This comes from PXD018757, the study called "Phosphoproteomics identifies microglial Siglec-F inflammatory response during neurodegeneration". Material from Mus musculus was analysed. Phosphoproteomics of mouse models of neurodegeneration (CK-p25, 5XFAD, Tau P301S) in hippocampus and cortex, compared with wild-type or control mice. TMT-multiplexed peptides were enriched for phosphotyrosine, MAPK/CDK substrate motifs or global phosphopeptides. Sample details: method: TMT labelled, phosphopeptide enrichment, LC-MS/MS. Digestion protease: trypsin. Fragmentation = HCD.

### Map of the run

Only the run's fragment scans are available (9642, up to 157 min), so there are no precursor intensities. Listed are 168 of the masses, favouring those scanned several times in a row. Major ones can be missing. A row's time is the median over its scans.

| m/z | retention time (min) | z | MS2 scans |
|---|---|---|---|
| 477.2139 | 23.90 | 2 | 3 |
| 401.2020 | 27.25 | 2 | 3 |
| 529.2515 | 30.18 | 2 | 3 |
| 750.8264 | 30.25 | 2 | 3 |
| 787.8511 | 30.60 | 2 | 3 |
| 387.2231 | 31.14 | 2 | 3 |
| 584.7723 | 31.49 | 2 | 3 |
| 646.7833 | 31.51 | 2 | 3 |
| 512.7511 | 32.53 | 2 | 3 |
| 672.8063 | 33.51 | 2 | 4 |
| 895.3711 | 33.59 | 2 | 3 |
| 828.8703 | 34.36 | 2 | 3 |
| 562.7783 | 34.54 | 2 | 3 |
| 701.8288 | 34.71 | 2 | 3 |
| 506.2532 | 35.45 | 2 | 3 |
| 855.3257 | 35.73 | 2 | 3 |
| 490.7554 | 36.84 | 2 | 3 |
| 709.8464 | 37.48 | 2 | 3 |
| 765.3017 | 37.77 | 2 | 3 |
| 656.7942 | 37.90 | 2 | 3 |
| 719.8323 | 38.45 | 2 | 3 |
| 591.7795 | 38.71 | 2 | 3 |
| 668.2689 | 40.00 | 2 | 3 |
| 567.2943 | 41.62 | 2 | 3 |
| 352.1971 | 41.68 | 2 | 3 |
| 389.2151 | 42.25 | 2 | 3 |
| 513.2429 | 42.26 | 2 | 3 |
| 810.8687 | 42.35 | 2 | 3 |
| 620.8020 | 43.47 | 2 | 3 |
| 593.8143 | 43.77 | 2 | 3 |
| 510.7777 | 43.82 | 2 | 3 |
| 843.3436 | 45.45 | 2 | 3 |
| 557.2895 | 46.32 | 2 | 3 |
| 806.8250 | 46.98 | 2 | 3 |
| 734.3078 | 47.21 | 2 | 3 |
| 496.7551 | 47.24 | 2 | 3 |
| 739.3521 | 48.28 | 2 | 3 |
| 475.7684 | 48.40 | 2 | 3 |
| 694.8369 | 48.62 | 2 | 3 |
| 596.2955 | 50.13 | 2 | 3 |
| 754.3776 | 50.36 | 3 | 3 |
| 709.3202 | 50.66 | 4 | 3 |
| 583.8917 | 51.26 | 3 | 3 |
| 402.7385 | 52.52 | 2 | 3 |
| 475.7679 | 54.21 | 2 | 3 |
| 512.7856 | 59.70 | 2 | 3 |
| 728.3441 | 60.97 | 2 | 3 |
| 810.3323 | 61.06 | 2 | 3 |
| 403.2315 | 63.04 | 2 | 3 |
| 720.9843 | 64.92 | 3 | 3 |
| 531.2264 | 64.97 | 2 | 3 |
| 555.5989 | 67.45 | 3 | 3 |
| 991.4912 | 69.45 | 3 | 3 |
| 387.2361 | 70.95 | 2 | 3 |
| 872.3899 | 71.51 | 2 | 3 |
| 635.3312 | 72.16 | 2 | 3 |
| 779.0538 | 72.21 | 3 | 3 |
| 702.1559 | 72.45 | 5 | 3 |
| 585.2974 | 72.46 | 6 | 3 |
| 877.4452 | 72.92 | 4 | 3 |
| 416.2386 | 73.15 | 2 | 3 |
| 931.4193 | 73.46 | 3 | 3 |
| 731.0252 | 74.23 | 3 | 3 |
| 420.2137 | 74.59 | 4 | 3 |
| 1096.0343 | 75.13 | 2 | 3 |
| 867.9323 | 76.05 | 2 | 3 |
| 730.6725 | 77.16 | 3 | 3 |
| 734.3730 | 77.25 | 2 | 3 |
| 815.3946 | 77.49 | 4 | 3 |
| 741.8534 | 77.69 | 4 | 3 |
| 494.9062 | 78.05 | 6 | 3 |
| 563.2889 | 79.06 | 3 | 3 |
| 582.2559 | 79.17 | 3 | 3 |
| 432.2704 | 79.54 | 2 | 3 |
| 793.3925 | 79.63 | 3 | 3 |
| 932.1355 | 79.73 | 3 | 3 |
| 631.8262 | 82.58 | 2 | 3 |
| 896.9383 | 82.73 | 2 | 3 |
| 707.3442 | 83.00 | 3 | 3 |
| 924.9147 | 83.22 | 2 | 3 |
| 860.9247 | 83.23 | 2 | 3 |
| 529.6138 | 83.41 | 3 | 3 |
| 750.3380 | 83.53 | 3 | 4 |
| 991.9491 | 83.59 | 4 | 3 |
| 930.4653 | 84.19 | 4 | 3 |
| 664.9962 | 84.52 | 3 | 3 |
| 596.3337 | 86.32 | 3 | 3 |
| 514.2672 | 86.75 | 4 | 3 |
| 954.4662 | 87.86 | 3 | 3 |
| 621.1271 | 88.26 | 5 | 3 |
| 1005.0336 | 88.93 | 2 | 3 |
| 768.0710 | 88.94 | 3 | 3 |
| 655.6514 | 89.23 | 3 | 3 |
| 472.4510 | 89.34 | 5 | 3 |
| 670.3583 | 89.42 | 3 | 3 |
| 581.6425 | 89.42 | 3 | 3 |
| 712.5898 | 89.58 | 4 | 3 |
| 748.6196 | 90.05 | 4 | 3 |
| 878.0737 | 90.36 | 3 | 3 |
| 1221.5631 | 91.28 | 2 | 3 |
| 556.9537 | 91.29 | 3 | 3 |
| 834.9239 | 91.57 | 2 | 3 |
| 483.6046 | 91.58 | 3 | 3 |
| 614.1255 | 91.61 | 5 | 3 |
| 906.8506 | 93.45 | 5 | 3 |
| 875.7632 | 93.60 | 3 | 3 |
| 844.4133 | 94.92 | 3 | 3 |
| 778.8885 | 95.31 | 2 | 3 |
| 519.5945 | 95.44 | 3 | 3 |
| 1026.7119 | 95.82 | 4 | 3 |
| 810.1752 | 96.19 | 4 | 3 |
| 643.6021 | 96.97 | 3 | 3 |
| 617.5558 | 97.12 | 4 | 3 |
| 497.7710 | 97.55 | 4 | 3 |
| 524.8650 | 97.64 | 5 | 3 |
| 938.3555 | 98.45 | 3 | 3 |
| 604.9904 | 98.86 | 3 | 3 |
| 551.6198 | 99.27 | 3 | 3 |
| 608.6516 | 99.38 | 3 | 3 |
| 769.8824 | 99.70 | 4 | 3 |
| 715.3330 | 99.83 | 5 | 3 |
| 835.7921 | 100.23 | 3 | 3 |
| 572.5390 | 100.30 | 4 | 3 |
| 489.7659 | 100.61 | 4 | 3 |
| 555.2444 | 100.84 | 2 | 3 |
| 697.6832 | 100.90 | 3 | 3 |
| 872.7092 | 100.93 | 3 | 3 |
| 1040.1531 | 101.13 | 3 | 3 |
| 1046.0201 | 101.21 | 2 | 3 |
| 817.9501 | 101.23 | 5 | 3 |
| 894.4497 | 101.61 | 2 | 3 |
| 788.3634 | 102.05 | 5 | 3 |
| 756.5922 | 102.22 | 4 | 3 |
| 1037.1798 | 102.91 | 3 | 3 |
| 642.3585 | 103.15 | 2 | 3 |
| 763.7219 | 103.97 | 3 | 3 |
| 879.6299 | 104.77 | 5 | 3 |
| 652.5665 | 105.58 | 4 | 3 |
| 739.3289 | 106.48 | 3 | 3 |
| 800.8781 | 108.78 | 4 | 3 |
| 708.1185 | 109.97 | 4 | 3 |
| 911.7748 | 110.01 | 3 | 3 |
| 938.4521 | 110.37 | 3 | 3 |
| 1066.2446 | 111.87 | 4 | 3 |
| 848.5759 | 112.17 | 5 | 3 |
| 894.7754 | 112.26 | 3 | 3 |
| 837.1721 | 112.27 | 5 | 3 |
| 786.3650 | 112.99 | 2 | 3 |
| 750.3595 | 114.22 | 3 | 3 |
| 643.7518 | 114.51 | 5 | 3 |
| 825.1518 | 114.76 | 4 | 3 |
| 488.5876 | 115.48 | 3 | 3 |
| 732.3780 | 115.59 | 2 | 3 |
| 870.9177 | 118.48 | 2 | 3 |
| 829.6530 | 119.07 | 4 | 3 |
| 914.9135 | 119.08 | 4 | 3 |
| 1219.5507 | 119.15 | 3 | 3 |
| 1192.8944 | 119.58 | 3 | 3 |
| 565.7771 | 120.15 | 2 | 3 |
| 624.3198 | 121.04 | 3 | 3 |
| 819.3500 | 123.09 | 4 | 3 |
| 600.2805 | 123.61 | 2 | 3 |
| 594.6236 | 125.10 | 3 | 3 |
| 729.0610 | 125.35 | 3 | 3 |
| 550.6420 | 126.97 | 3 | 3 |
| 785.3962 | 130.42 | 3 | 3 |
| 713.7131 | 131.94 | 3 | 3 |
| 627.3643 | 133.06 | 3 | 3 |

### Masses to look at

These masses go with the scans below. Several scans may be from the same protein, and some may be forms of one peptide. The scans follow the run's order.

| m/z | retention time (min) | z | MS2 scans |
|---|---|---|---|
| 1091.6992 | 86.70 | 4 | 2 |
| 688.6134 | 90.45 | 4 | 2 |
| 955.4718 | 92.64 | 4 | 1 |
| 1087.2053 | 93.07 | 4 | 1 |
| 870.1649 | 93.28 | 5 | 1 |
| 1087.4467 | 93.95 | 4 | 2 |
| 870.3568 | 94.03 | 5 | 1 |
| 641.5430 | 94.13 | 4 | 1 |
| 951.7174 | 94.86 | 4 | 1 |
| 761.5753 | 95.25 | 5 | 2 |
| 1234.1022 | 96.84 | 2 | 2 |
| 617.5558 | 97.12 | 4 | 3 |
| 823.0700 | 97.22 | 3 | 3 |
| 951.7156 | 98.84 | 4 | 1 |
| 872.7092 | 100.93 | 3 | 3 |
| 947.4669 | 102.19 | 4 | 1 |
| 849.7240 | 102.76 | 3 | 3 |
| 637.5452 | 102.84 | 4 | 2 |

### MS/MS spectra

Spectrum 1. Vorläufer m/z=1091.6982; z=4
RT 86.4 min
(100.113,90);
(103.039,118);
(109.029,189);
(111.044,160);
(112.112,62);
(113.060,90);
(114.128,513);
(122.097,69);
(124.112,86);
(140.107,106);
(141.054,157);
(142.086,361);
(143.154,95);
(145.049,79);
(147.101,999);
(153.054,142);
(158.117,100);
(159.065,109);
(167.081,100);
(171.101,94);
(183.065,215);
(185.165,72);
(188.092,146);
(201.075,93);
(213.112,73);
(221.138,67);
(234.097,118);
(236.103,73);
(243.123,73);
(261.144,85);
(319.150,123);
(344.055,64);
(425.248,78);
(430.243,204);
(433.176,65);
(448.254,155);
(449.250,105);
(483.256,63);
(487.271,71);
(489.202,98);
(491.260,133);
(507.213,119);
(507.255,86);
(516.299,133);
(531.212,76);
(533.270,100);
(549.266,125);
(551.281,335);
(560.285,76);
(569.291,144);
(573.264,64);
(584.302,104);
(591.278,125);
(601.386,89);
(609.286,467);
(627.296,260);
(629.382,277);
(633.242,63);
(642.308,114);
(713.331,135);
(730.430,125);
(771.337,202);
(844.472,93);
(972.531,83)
Fragment matches: b4+ = 516.299, a5+ = 601.386, b5+ = 629.382, b6+ = 730.430, b7+ = 844.472, b8+ = 972.531
Rank 1: [TMT6plex]-AASGITNQM[Oxidation]SIDELS[Phospho]PC[Carbamidomethyl]EEEAPSS[Phospho]PAEDEHNQNGNLD as its M+2 isotope 25% / [TMT6plex]-AASGITNQM[Oxidation]SIDELSPC[Carbamidomethyl]EEEAPS[Phospho]S[Phospho]PAEDEHNQNGNLD as its M+2 isotope 10% / [TMT6plex]-AASGITNQM[Oxidation]SIDELS[Phospho]PC[Carbamidomethyl]EEEAPS[Phospho]SPAEDEHNQNGNLD as its M+2 isotope 5% / [TMT6plex]-AASGITNQM[Oxidation]S[Phospho]IDELSPC[Carbamidomethyl]EEEAPSS[Phospho]PAEDEHNQNGNLD as its M+2 isotope 5%
Same sequence; the site is what is uncertain.

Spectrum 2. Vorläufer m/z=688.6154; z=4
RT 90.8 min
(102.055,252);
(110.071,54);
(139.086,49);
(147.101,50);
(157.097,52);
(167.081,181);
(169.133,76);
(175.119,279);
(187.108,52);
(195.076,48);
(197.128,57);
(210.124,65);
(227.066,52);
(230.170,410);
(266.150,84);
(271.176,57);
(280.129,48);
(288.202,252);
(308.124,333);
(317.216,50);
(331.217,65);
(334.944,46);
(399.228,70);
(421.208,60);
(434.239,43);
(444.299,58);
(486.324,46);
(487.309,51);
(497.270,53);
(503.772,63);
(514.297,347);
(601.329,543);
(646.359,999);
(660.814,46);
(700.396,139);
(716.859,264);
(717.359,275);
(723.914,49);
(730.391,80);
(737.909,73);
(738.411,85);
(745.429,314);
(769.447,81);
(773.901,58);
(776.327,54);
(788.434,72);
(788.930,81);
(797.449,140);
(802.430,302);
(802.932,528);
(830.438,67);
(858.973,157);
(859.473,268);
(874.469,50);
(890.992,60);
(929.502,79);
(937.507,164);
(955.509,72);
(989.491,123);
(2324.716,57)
Fragment matches: E immonium = 102.055, int(PV-CO) = 169.133, y1+ = 175.119, int(VS) = 187.108, int(PV) = 197.128, cleaved tag = 230.170, y2-NH3+ = 271.176, y2+ = 288.202, b1+ = 331.217, y7++ = 399.228, b2+ = 444.299, int(QK[TMT6plex]) = 486.324, int(K[TMT6plex]E) = 487.309, y4-NH3+ = 497.270, y4+ = 514.297, y5+ = 601.329, b4+ = 646.359, y6+ = 700.396, int(EDQK[TMT6plex]) = 730.391, b9++ = 737.909, b9++ iso1 = 738.411, b5+ = 745.429, y7+ = 797.449, b10++ = 802.430, b10++ iso1 = 802.932, b11++ = 858.973, b11++ iso1 = 859.473, b6+ = 874.469, y9-H3PO4+ = 937.507, b7+ = 989.491
Rank 1: [TMT6plex]-TLSDVEDQK[TMT6plex]ELAS[Phospho]PVSPELR 90%

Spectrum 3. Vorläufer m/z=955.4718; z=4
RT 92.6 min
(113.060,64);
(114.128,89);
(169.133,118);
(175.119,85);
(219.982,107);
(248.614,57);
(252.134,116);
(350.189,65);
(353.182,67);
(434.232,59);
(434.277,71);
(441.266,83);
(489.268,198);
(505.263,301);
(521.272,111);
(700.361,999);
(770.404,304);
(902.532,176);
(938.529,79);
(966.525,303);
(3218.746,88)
Fragment matches: y1+ = 175.119, int(PPG) = 252.134, b3-CH4SO+ = 441.266, b3+ = 505.263, int(PPGPAT) = 521.272, y6+ = 700.361, b6+ = 770.404, b8-CH4SO+ = 902.532, a8+ = 938.529, b8+ = 966.525
Rank 1: [TMT6plex]-GAM[Oxidation]PPAPVPPGT[Phospho]PAPPGPATM[Oxidation]MPDGTLGLTPPTTER 20% / [TMT6plex]-GAM[Oxidation]PPAPVPPGT[Phospho]PAPPGPATMM[Oxidation]PDGTLGLTPPTTER 15% / [TMT6plex]-GAM[Oxidation]PPAPVPPGTPAPPGPATM[Oxidation]MPDGTLGLT[Phospho]PPTTER 15% / [TMT6plex]-GAM[Oxidation]PPAPVPPGTPAPPGPATM[Oxidation]MPDGT[Phospho]LGLTPPTTER 5%
Same sequence; the site is what is uncertain.

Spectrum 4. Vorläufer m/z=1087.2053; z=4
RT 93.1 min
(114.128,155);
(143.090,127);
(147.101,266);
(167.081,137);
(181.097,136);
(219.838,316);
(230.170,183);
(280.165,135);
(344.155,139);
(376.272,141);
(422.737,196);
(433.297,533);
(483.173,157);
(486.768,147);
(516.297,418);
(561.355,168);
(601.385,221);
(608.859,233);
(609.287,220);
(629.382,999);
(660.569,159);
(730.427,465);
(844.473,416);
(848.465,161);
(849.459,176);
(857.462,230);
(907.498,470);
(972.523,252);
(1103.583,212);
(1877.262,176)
Fragment matches: cleaved tag = 230.170, int(TNQ) = 344.155, b4+ = 516.297, a5+ = 601.385, b5+ = 629.382, b6+ = 730.427, b7+ = 844.473, b8+ = 972.523, b9+ = 1103.583
Rank 1: [TMT6plex]-AASGITNQMSIDELS[Phospho]PC[Carbamidomethyl]EEEAPSS[Phospho]PAEDEHNQNGNLD 30% / [TMT6plex]-AASGITNQMSIDELSPC[Carbamidomethyl]EEEAPS[Phospho]S[Phospho]PAEDEHNQNGNLD 10% / [TMT6plex]-AASGITNQMSIDELS[Phospho]PC[Carbamidomethyl]EEEAPS[Phospho]SPAEDEHNQNGNLD 5% / [TMT6plex]-AASGITNQMS[Phospho]IDELSPC[Carbamidomethyl]EEEAPSS[Phospho]PAEDEHNQNGNLD 5%
Same sequence; the site is what is uncertain.

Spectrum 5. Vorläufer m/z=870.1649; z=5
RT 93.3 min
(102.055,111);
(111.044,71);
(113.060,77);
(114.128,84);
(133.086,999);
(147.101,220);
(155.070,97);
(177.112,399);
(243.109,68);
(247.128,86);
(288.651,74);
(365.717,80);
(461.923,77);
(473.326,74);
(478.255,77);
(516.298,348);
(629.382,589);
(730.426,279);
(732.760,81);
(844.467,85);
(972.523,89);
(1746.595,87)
Fragment matches: E immonium = 102.055, y2+ = 247.128, b4+ = 516.298, b5+ = 629.382, b6+ = 730.426, b7+ = 844.467, b8+ = 972.523
Rank 1: [TMT6plex]-AASGITNQMSIDELS[Phospho]PC[Carbamidomethyl]EEEAPSS[Phospho]PAEDEHNQNGNLD as its M+1 isotope 25% / [TMT6plex]-AASGITNQMS[Phospho]IDELSPC[Carbamidomethyl]EEEAPSS[Phospho]PAEDEHNQNGNLD as its M+1 isotope 10% / [TMT6plex]-AASGITNQMSIDELSPC[Carbamidomethyl]EEEAPS[Phospho]S[Phospho]PAEDEHNQNGNLD as its M+1 isotope 5% / [TMT6plex]-AASGITNQMS[Phospho]IDELS[Phospho]PC[Carbamidomethyl]EEEAPSSPAEDEHNQNGNLD as its M+1 isotope 5%
Same sequence; the site is what is uncertain.

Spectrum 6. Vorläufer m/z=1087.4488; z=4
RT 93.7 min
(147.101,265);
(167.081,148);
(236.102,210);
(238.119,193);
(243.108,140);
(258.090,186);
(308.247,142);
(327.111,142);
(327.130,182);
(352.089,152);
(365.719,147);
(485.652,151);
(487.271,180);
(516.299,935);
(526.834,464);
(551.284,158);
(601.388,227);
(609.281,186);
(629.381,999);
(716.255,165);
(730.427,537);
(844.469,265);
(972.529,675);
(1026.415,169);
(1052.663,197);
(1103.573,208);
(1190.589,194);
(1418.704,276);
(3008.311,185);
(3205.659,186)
Fragment matches: int(NQ) = 243.108, int(PC[Carbamidomethyl]) = 258.090, int(PSS[Phospho]) = 352.089, b4+ = 516.299, a5+ = 601.388, b5+ = 629.381, int(PC[Carbamidomethyl]EEEA) = 716.255, b6+ = 730.427, b7+ = 844.469, b8+ = 972.529, b9+ = 1103.573, b10+ = 1190.589, b12+ = 1418.704
Rank 1: [TMT6plex]-AASGITNQMSIDELS[Phospho]PC[Carbamidomethyl]EEEAPSS[Phospho]PAEDEHNQNGNLD as its M+1 isotope 40% / [TMT6plex]-AASGITNQMSIDELSPC[Carbamidomethyl]EEEAPS[Phospho]S[Phospho]PAEDEHNQNGNLD as its M+1 isotope 10% / [TMT6plex]-AASGITNQMSIDELS[Phospho]PC[Carbamidomethyl]EEEAPS[Phospho]SPAEDEHNQNGNLD as its M+1 isotope 10%
Same sequence; the site is what is uncertain.

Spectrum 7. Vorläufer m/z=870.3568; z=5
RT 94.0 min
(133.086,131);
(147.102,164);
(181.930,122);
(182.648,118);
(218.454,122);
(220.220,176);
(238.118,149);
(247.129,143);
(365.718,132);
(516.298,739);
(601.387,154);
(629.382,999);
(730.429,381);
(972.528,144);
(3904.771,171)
Fragment matches: y2+ = 247.129, b4+ = 516.298, a5+ = 601.387, b5+ = 629.382, b6+ = 730.429, b8+ = 972.528
Rank 1: [TMT6plex]-AASGITNQMSIDELS[Phospho]PC[Carbamidomethyl]EEEAPSS[Phospho]PAEDEHNQNGNLD as its M+2 isotope 15% / [TMT6plex]-AASGITNQMS[Phospho]IDELS[Phospho]PC[Carbamidomethyl]EEEAPSSPAEDEHNQN[Deamidated]GNLD as its M+1 isotope 15% / [TMT6plex]-AASGITNQMS[Phospho]IDELSPC[Carbamidomethyl]EEEAPSS[Phospho]PAEDEHNQNGNLD as its M+2 isotope 5%

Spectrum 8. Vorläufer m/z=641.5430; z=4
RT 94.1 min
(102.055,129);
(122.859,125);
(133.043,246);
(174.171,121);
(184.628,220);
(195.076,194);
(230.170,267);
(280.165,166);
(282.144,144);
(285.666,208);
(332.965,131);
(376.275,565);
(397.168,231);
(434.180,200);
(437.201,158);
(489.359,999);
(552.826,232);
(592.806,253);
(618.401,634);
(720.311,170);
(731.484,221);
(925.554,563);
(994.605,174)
Fragment matches: E immonium = 102.055, C(cam) immonium = 133.043, cleaved tag = 230.170, y1+ = 376.275, b1+ = 397.168, y2+ = 489.359, y3+ = 618.401, b4+ = 720.311, y4+ = 731.484, y7-H3PO4+ = 994.605
Rank 1: [TMT6plex]-S[Phospho]PPEM[Oxidation]LESDC[Carbamidomethyl]PS[Phospho]PLELK[TMT6plex] 85%

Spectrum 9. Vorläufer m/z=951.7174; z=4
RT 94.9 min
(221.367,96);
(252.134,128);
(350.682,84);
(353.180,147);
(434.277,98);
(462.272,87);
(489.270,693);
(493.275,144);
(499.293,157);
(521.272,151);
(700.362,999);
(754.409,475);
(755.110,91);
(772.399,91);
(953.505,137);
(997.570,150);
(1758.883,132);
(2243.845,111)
Fragment matches: int(PPG) = 252.134, y6++ = 350.682, int(PPGT) = 353.180, int(PPAPV) = 462.272, b3+ = 489.270, int(PPGTPA) = 521.272, y6+ = 700.362, b6+ = 754.409, y9-H3PO4+ = 953.505
Rank 1: [TMT6plex]-GAMPPAPVPPGTPAPPGPATM[Oxidation]MPDGTLGLT[Phospho]PPTTER as its M+1 isotope 55%

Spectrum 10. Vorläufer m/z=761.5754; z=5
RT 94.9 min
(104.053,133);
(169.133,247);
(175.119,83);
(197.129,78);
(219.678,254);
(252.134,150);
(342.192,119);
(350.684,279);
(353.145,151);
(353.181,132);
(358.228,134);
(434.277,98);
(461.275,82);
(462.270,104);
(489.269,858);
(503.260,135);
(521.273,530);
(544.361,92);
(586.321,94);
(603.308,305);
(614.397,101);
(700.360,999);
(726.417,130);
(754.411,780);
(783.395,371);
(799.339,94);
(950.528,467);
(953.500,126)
Fragment matches: M immonium = 104.053, int(PV-CO) = 169.133, y1+ = 175.119, int(PV) = 197.129, int(PPG) = 252.134, y6++ = 350.684, int(PPGT) = 353.181, b2+ = 358.228, a3+ = 461.275, int(PPAPV) = 462.270, b3+ = 489.269, int(PPGTPA) = 521.273, b4+ = 586.321, y5+ = 603.308, y6+ = 700.360, a6+ = 726.417, b6+ = 754.411, y7-H3PO4+ = 783.395, b8+ = 950.528, y9-H3PO4+ = 953.500
Rank 1: [TMT6plex]-GAMPPAPVPPGTPAPPGPATM[Oxidation]MPDGTLGLT[Phospho]PPTTER as its M+1 isotope 90%

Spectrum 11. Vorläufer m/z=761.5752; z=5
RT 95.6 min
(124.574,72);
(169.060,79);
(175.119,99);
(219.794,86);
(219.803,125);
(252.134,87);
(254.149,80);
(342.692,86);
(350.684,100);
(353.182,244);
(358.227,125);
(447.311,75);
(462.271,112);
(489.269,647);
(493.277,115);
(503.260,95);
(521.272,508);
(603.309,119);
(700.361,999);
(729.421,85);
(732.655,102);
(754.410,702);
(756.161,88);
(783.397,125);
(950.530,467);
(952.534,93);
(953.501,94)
Fragment matches: y1+ = 175.119, int(PPG) = 252.134, y6++ = 350.684, int(PPGT) = 353.182, b2+ = 358.227, int(PPAPV) = 462.271, b3+ = 489.269, int(PPGTPA) = 521.272, y5+ = 603.309, y6+ = 700.361, b6+ = 754.410, y7-H3PO4+ = 783.397, b8+ = 950.530, y9-H3PO4+ = 953.501
Rank 1: [TMT6plex]-GAMPPAPVPPGTPAPPGPATM[Oxidation]MPDGTLGLT[Phospho]PPTTER as its M+1 isotope 90%

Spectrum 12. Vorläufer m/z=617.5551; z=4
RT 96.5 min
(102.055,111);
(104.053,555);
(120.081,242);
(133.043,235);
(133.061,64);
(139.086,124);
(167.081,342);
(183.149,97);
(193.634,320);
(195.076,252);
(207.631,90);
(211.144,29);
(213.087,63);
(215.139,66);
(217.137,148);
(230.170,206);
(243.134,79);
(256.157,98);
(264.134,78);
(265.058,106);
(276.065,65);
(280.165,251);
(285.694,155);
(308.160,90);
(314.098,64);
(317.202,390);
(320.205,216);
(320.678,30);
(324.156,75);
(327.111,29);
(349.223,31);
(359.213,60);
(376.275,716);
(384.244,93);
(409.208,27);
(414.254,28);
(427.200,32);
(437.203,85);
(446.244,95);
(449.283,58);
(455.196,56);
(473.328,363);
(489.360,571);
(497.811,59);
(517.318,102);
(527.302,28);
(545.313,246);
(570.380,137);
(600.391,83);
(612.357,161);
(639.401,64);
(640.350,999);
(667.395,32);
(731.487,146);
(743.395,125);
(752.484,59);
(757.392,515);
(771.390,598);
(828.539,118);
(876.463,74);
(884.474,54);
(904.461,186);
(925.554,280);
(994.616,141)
Compared with scan 8, the neutral mass is about 95.95 Da lighter. The peaks in common include that scan's y1+, y2+ and y4+.
Fragment matches: E immonium = 102.055, M immonium = 104.053, C(cam) immonium = 133.043, int(PL-CO) = 183.149, int(PL) = 211.144, int(LE-CO) = 215.139, cleaved tag = 230.170, int(LE) = 243.134, int(PS[Phospho]) = 265.058, int(DC[Carbamidomethyl]) = 276.065, b1+ = 317.202, int(PPE) = 324.156, y1+ = 376.275, b2+ = 414.254, y6-H3PO4++ = 449.283, int(PPEM) = 455.196, y2+ = 489.360, y7-H3PO4++ = 497.811, y3-H2O+ = 600.391, a4+ = 612.357, b4+ = 640.350, y4+ = 731.487, a5+ = 743.395, b5+ = 771.390, y5+ = 828.539, b6+ = 884.474, y7-H3PO4+ = 994.616
Rank 1: [TMT6plex]-SPPEMLESDC[Carbamidomethyl]PS[Phospho]PLELK[TMT6plex] 99%

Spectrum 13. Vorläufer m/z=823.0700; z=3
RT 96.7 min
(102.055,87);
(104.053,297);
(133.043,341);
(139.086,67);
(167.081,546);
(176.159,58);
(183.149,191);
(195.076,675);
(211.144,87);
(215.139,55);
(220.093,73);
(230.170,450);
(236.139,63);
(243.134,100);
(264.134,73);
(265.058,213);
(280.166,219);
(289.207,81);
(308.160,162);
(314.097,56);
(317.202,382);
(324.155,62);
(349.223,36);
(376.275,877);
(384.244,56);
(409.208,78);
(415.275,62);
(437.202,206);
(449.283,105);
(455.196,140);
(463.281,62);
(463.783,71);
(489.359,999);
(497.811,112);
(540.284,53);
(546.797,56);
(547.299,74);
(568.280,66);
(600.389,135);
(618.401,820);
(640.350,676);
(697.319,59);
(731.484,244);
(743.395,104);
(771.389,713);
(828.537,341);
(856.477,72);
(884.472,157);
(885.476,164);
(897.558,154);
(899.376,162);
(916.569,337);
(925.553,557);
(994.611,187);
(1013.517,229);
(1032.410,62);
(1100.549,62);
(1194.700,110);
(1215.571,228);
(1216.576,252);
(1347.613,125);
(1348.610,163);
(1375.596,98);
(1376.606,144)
The same neutral mass as scan 12, at another charge and at about the same time. The peaks in common include that scan's b1+, b4+, b5+, b6+, y1+, y2+, y4+ and y5+.
Fragment matches: E immonium = 102.055, M immonium = 104.053, C(cam) immonium = 133.043, int(PL-CO) = 183.149, int(PL) = 211.144, int(LE-CO) = 215.139, cleaved tag = 230.170, int(LE) = 243.134, int(PS[Phospho]) = 265.058, a1+ = 289.207, b1+ = 317.202, int(PPE) = 324.155, y1+ = 376.275, y6-H3PO4++ = 449.283, int(PPEM) = 455.196, y2+ = 489.359, y7-H3PO4++ = 497.811, y7++ = 546.797, y7++ iso1 = 547.299, int(PPEML) = 568.280, y3-H2O+ = 600.389, y3+ = 618.401, b4+ = 640.350, int(PPEMLE) = 697.319, y4+ = 731.484, a5+ = 743.395, b5+ = 771.389, y5+ = 828.537, a6+ = 856.477, b6+ = 884.472, b6+ iso1 = 885.476, y6-H3PO4+ = 897.558, y7-H3PO4+ = 994.611, b7+ = 1013.517, b8+ = 1100.549, b9+ = 1215.571, b9+ iso1 = 1216.576, a10+ = 1347.613, a10+ iso1 = 1348.610, b10+ = 1375.596, b10+ iso1 = 1376.606
Rank 1: [TMT6plex]-SPPEMLESDC[Carbamidomethyl]PS[Phospho]PLELK[TMT6plex] 99%

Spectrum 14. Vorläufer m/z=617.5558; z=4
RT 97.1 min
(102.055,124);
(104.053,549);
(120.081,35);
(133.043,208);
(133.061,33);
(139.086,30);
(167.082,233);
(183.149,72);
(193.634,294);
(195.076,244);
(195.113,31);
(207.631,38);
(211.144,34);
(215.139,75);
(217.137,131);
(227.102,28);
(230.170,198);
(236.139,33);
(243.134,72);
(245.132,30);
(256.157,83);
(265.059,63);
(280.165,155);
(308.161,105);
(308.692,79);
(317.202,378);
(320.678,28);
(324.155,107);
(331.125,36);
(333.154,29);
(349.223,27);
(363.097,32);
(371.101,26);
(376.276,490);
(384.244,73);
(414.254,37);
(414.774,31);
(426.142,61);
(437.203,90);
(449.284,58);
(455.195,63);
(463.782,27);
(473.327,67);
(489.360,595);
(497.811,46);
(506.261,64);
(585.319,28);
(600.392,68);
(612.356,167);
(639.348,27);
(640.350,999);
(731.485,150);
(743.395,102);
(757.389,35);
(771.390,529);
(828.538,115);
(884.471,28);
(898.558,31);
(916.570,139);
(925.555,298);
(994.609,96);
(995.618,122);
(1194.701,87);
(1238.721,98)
Same precursor as scan 12. Shared peaks include that scan's b2+, b4+, b5+, b6+, y1+, y2+, y4+ and y5+.
Fragment matches: E immonium = 102.055, M immonium = 104.053, C(cam) immonium = 133.043, int(PL-CO) = 183.149, int(PP) = 195.113, int(PL) = 211.144, int(LE-CO) = 215.139, int(ML-CO) = 217.137, int(PE) = 227.102, cleaved tag = 230.170, int(LE) = 243.134, int(ML) = 245.132, int(PS[Phospho]) = 265.059, b1+ = 317.202, int(PPE) = 324.155, int(SDC[Carbamidomethyl]) = 363.097, y1+ = 376.276, b2+ = 414.254, y5++ = 414.774, y6-H3PO4++ = 449.284, int(PPEM) = 455.195, y2+ = 489.360, y7-H3PO4++ = 497.811, y3-H2O+ = 600.392, a4+ = 612.356, b4+ = 640.350, y4+ = 731.485, a5+ = 743.395, b5+ = 771.390, y5+ = 828.538, b6+ = 884.471, y7-H3PO4+ = 994.609
Rank 1: [TMT6plex]-SPPEMLESDC[Carbamidomethyl]PS[Phospho]PLELK[TMT6plex] 99%

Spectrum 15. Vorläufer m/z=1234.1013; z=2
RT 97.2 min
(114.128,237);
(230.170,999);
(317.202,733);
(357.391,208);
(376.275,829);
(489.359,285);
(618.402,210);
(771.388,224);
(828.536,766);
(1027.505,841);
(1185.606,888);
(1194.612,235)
Same neutral mass as scan 13, at another charge and at about the same time. Shared peaks include that scan's b1+, b5+, y1+, y2+, y3+ and y5+.
Fragment matches: cleaved tag = 230.170, b1+ = 317.202, y1+ = 376.275, y2+ = 489.359, y3+ = 618.402, b5+ = 771.388, y5+ = 828.536
Rank 1: [TMT6plex]-SPPEMLESDC[Carbamidomethyl]PS[Phospho]PLELK[TMT6plex] 80% / [TMT6plex]-SPPEMLES[Phospho]DC[Carbamidomethyl]PSPLELK[TMT6plex] 10%
Same sequence; the site is what is uncertain.

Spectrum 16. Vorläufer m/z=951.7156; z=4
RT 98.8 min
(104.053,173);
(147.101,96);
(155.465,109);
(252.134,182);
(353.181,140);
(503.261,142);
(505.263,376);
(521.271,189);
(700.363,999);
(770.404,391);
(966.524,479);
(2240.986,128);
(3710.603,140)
Fragment matches: M immonium = 104.053, int(PPG) = 252.134, int(PPGT) = 353.181, b3+ = 505.263, int(PPGTPA) = 521.271, y6+ = 700.363, b6+ = 770.404, b8+ = 966.524
Rank 1: [TMT6plex]-GAM[Oxidation]PPAPVPPGTPAPPGPATMMPDGTLGLT[Phospho]PPTTER as its M+1 isotope 40% / [TMT6plex]-GAM[Oxidation]PPAPVPPGT[Phospho]PAPPGPATMMPDGTLGLTPPTTER as its M+1 isotope 10% / [TMT6plex]-GAM[Oxidation]PPAPVPPGTPAPPGPATMMPDGT[Phospho]LGLTPPTTER as its M+1 isotope 5%
Same sequence; the site is what is uncertain.

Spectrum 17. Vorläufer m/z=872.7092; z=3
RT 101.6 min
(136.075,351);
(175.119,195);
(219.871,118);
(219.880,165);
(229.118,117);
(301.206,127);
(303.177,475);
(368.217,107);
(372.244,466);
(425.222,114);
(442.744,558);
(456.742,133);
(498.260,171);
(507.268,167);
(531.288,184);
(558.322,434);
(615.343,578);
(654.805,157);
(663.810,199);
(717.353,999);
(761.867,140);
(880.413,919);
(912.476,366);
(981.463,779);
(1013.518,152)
Fragment matches: Y immonium = 136.075, y1+ = 175.119, int(DL) = 229.118, b1+ = 301.206, y2+ = 303.177, b2+ = 372.244, y4+ = 531.288, b3+ = 558.322, b4+ = 615.343, y6+ = 717.353, y7+ = 880.413, b7-H3PO4+ = 912.476, y8+ = 981.463, b8-H3PO4+ = 1013.518
Rank 1: [TMT6plex]-AAWGVS[Phospho]ETES[Phospho]DLTYGEVEQR 95%

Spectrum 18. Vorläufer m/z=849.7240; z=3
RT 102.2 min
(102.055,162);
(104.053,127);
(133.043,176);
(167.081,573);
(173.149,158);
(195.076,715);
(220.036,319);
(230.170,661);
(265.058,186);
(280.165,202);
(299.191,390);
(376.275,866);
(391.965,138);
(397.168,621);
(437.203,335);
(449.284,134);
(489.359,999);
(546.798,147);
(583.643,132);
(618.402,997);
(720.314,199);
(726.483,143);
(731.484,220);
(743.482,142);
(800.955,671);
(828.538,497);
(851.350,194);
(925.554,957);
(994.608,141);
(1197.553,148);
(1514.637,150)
Relative to scan 14, this peptide measures about 79.96 Da heavier. Shared peaks include that scan's y1+, y2+, y4+ and y5+. Shifted by that mass: that scan's b1+ to 397.168, b4+ to 720.314, b5+ to 851.350.
Fragment matches: E immonium = 102.055, M immonium = 104.053, C(cam) immonium = 133.043, cleaved tag = 230.170, int(PS[Phospho]) = 265.058, y1+ = 376.275, b1+ = 397.168, y6-H3PO4++ = 449.284, y2+ = 489.359, y7++ = 546.798, y3+ = 618.402, b4+ = 720.314, y4+ = 731.484, y5+ = 828.538, b5+ = 851.350, y7-H3PO4+ = 994.608, b9-H3PO4+ = 1197.553
Rank 1: [TMT6plex]-S[Phospho]PPEMLESDC[Carbamidomethyl]PS[Phospho]PLELK[TMT6plex] 99%

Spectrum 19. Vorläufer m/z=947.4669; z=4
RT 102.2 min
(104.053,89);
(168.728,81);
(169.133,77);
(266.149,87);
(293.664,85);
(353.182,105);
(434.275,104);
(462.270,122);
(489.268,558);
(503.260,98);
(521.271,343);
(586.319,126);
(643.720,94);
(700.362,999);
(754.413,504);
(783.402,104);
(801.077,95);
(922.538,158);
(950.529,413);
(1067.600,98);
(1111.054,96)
Fragment matches: M immonium = 104.053, int(PPA) = 266.149, int(PPGT) = 353.182, int(PPAPV) = 462.270, b3+ = 489.268, int(PPGTPA) = 521.271, b4+ = 586.319, y6+ = 700.362, b6+ = 754.413, y7-H3PO4+ = 783.402, a8+ = 922.538, b8+ = 950.529
Rank 1: [TMT6plex]-GAMPPAPVPPGTPAPPGPATMMPDGTLGLT[Phospho]PPTTER 55%

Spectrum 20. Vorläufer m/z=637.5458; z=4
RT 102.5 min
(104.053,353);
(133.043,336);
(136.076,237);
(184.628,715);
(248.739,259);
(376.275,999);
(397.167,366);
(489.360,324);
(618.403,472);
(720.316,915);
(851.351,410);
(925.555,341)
Same neutral mass as scan 18, at another charge and at about the same time. Recurring here: scan 18's b1+, b4+, b5+, y1+, y2+ and y3+.
Fragment matches: M immonium = 104.053, C(cam) immonium = 133.043, y1+ = 376.275, b1+ = 397.167, y2+ = 489.360, y3+ = 618.403, b4+ = 720.316, b5+ = 851.351
Rank 1: [TMT6plex]-S[Phospho]PPEMLESDC[Carbamidomethyl]PS[Phospho]PLELK[TMT6plex] 65% / [TMT6plex]-S[Phospho]PPEMLES[Phospho]DC[Carbamidomethyl]PSPLELK[TMT6plex] 20%
Same sequence; the site is what is uncertain.

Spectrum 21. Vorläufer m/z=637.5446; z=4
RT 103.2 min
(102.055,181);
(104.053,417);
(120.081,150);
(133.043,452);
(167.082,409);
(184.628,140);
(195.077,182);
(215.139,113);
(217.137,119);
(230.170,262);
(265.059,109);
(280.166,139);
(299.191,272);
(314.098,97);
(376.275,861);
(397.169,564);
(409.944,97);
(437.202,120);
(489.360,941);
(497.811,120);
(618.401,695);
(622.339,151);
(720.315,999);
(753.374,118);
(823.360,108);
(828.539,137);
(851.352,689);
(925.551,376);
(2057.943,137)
The same neutral mass as scan 18, at another charge. Recurring here: that scan's b1+, b4+, b5+, y1+, y2+, y3+ and y5+.
Fragment matches: E immonium = 102.055, M immonium = 104.053, C(cam) immonium = 133.043, cleaved tag = 230.170, int(PS[Phospho]) = 265.059, y1+ = 376.275, b1+ = 397.169, y2+ = 489.360, y7-H3PO4++ = 497.811, y3+ = 618.401, b4-H3PO4+ = 622.339, b4+ = 720.315, b5-H3PO4+ = 753.374, a5+ = 823.360, y5+ = 828.539, b5+ = 851.352
Rank 1: [TMT6plex]-S[Phospho]PPEMLESDC[Carbamidomethyl]PS[Phospho]PLELK[TMT6plex] 95%

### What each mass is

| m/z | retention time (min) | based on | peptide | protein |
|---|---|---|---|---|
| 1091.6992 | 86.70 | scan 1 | [TMT6plex]-AASGITNQM[Oxidation]SIDELS[Phospho]PC[Carbamidomethyl]EEEAPSS[Phospho]PAEDEHNQNGNLD as its M+2 isotope (only a guess) | Pde1b, if the peptide is right |
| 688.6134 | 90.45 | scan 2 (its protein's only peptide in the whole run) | [TMT6plex]-TLSDVEDQK[TMT6plex]ELAS[Phospho]PVSPELR | Ubr4 (rests on one peptide) |
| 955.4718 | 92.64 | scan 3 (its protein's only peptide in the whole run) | [TMT6plex]-GAM[Oxidation]PPAPVPPGT[Phospho]PAPPGPATM[Oxidation]MPDGTLGLTPPTTER (only a guess) | Nono, if the peptide is right (rests on one peptide) |
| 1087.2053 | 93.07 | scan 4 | [TMT6plex]-AASGITNQMSIDELS[Phospho]PC[Carbamidomethyl]EEEAPSS[Phospho]PAEDEHNQNGNLD (only a guess) | Pde1b, if the peptide is right |
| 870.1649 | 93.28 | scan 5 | [TMT6plex]-AASGITNQMSIDELS[Phospho]PC[Carbamidomethyl]EEEAPSS[Phospho]PAEDEHNQNGNLD as its M+1 isotope (only a guess) | Pde1b, if the peptide is right |
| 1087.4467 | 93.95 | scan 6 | [TMT6plex]-AASGITNQMSIDELS[Phospho]PC[Carbamidomethyl]EEEAPSS[Phospho]PAEDEHNQNGNLD as its M+1 isotope (only a guess) | Pde1b, if the peptide is right |
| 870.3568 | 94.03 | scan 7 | [TMT6plex]-AASGITNQMSIDELS[Phospho]PC[Carbamidomethyl]EEEAPSS[Phospho]PAEDEHNQNGNLD as its M+2 isotope (only a guess) | Pde1b, if the peptide is right |
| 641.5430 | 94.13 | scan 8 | [TMT6plex]-S[Phospho]PPEM[Oxidation]LESDC[Carbamidomethyl]PS[Phospho]PLELK[TMT6plex] | Pde1b |
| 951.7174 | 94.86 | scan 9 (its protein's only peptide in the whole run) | [TMT6plex]-GAMPPAPVPPGTPAPPGPATM[Oxidation]MPDGTLGLT[Phospho]PPTTER as its M+1 isotope (uncertain) | Nono, if the peptide is right (rests on one peptide) |
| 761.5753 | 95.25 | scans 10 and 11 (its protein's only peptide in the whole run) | [TMT6plex]-GAMPPAPVPPGTPAPPGPATM[Oxidation]MPDGTLGLT[Phospho]PPTTER as its M+1 isotope | Nono (rests on one peptide) |
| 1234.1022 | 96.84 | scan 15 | [TMT6plex]-SPPEMLESDC[Carbamidomethyl]PS[Phospho]PLELK[TMT6plex] (site uncertain) | Pde1b |
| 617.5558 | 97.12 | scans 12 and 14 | [TMT6plex]-SPPEMLESDC[Carbamidomethyl]PS[Phospho]PLELK[TMT6plex] | Pde1b |
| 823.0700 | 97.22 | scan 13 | [TMT6plex]-SPPEMLESDC[Carbamidomethyl]PS[Phospho]PLELK[TMT6plex] | Pde1b |
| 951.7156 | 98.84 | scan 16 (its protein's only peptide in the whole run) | [TMT6plex]-GAM[Oxidation]PPAPVPPGTPAPPGPATMMPDGTLGLT[Phospho]PPTTER as its M+1 isotope (only a guess) | Nono, if the peptide is right (rests on one peptide) |
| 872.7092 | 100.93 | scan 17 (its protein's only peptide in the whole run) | [TMT6plex]-AAWGVS[Phospho]ETES[Phospho]DLTYGEVEQR | Kcnh7 (rests on one peptide) |
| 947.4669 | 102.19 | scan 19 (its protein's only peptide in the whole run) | [TMT6plex]-GAMPPAPVPPGTPAPPGPATMMPDGTLGLT[Phospho]PPTTER (uncertain) | Nono, if the peptide is right (rests on one peptide) |
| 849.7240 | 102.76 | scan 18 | [TMT6plex]-S[Phospho]PPEMLESDC[Carbamidomethyl]PS[Phospho]PLELK[TMT6plex] | Pde1b |
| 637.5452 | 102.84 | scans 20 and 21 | [TMT6plex]-S[Phospho]PPEMLESDC[Carbamidomethyl]PS[Phospho]PLELK[TMT6plex] | Pde1b |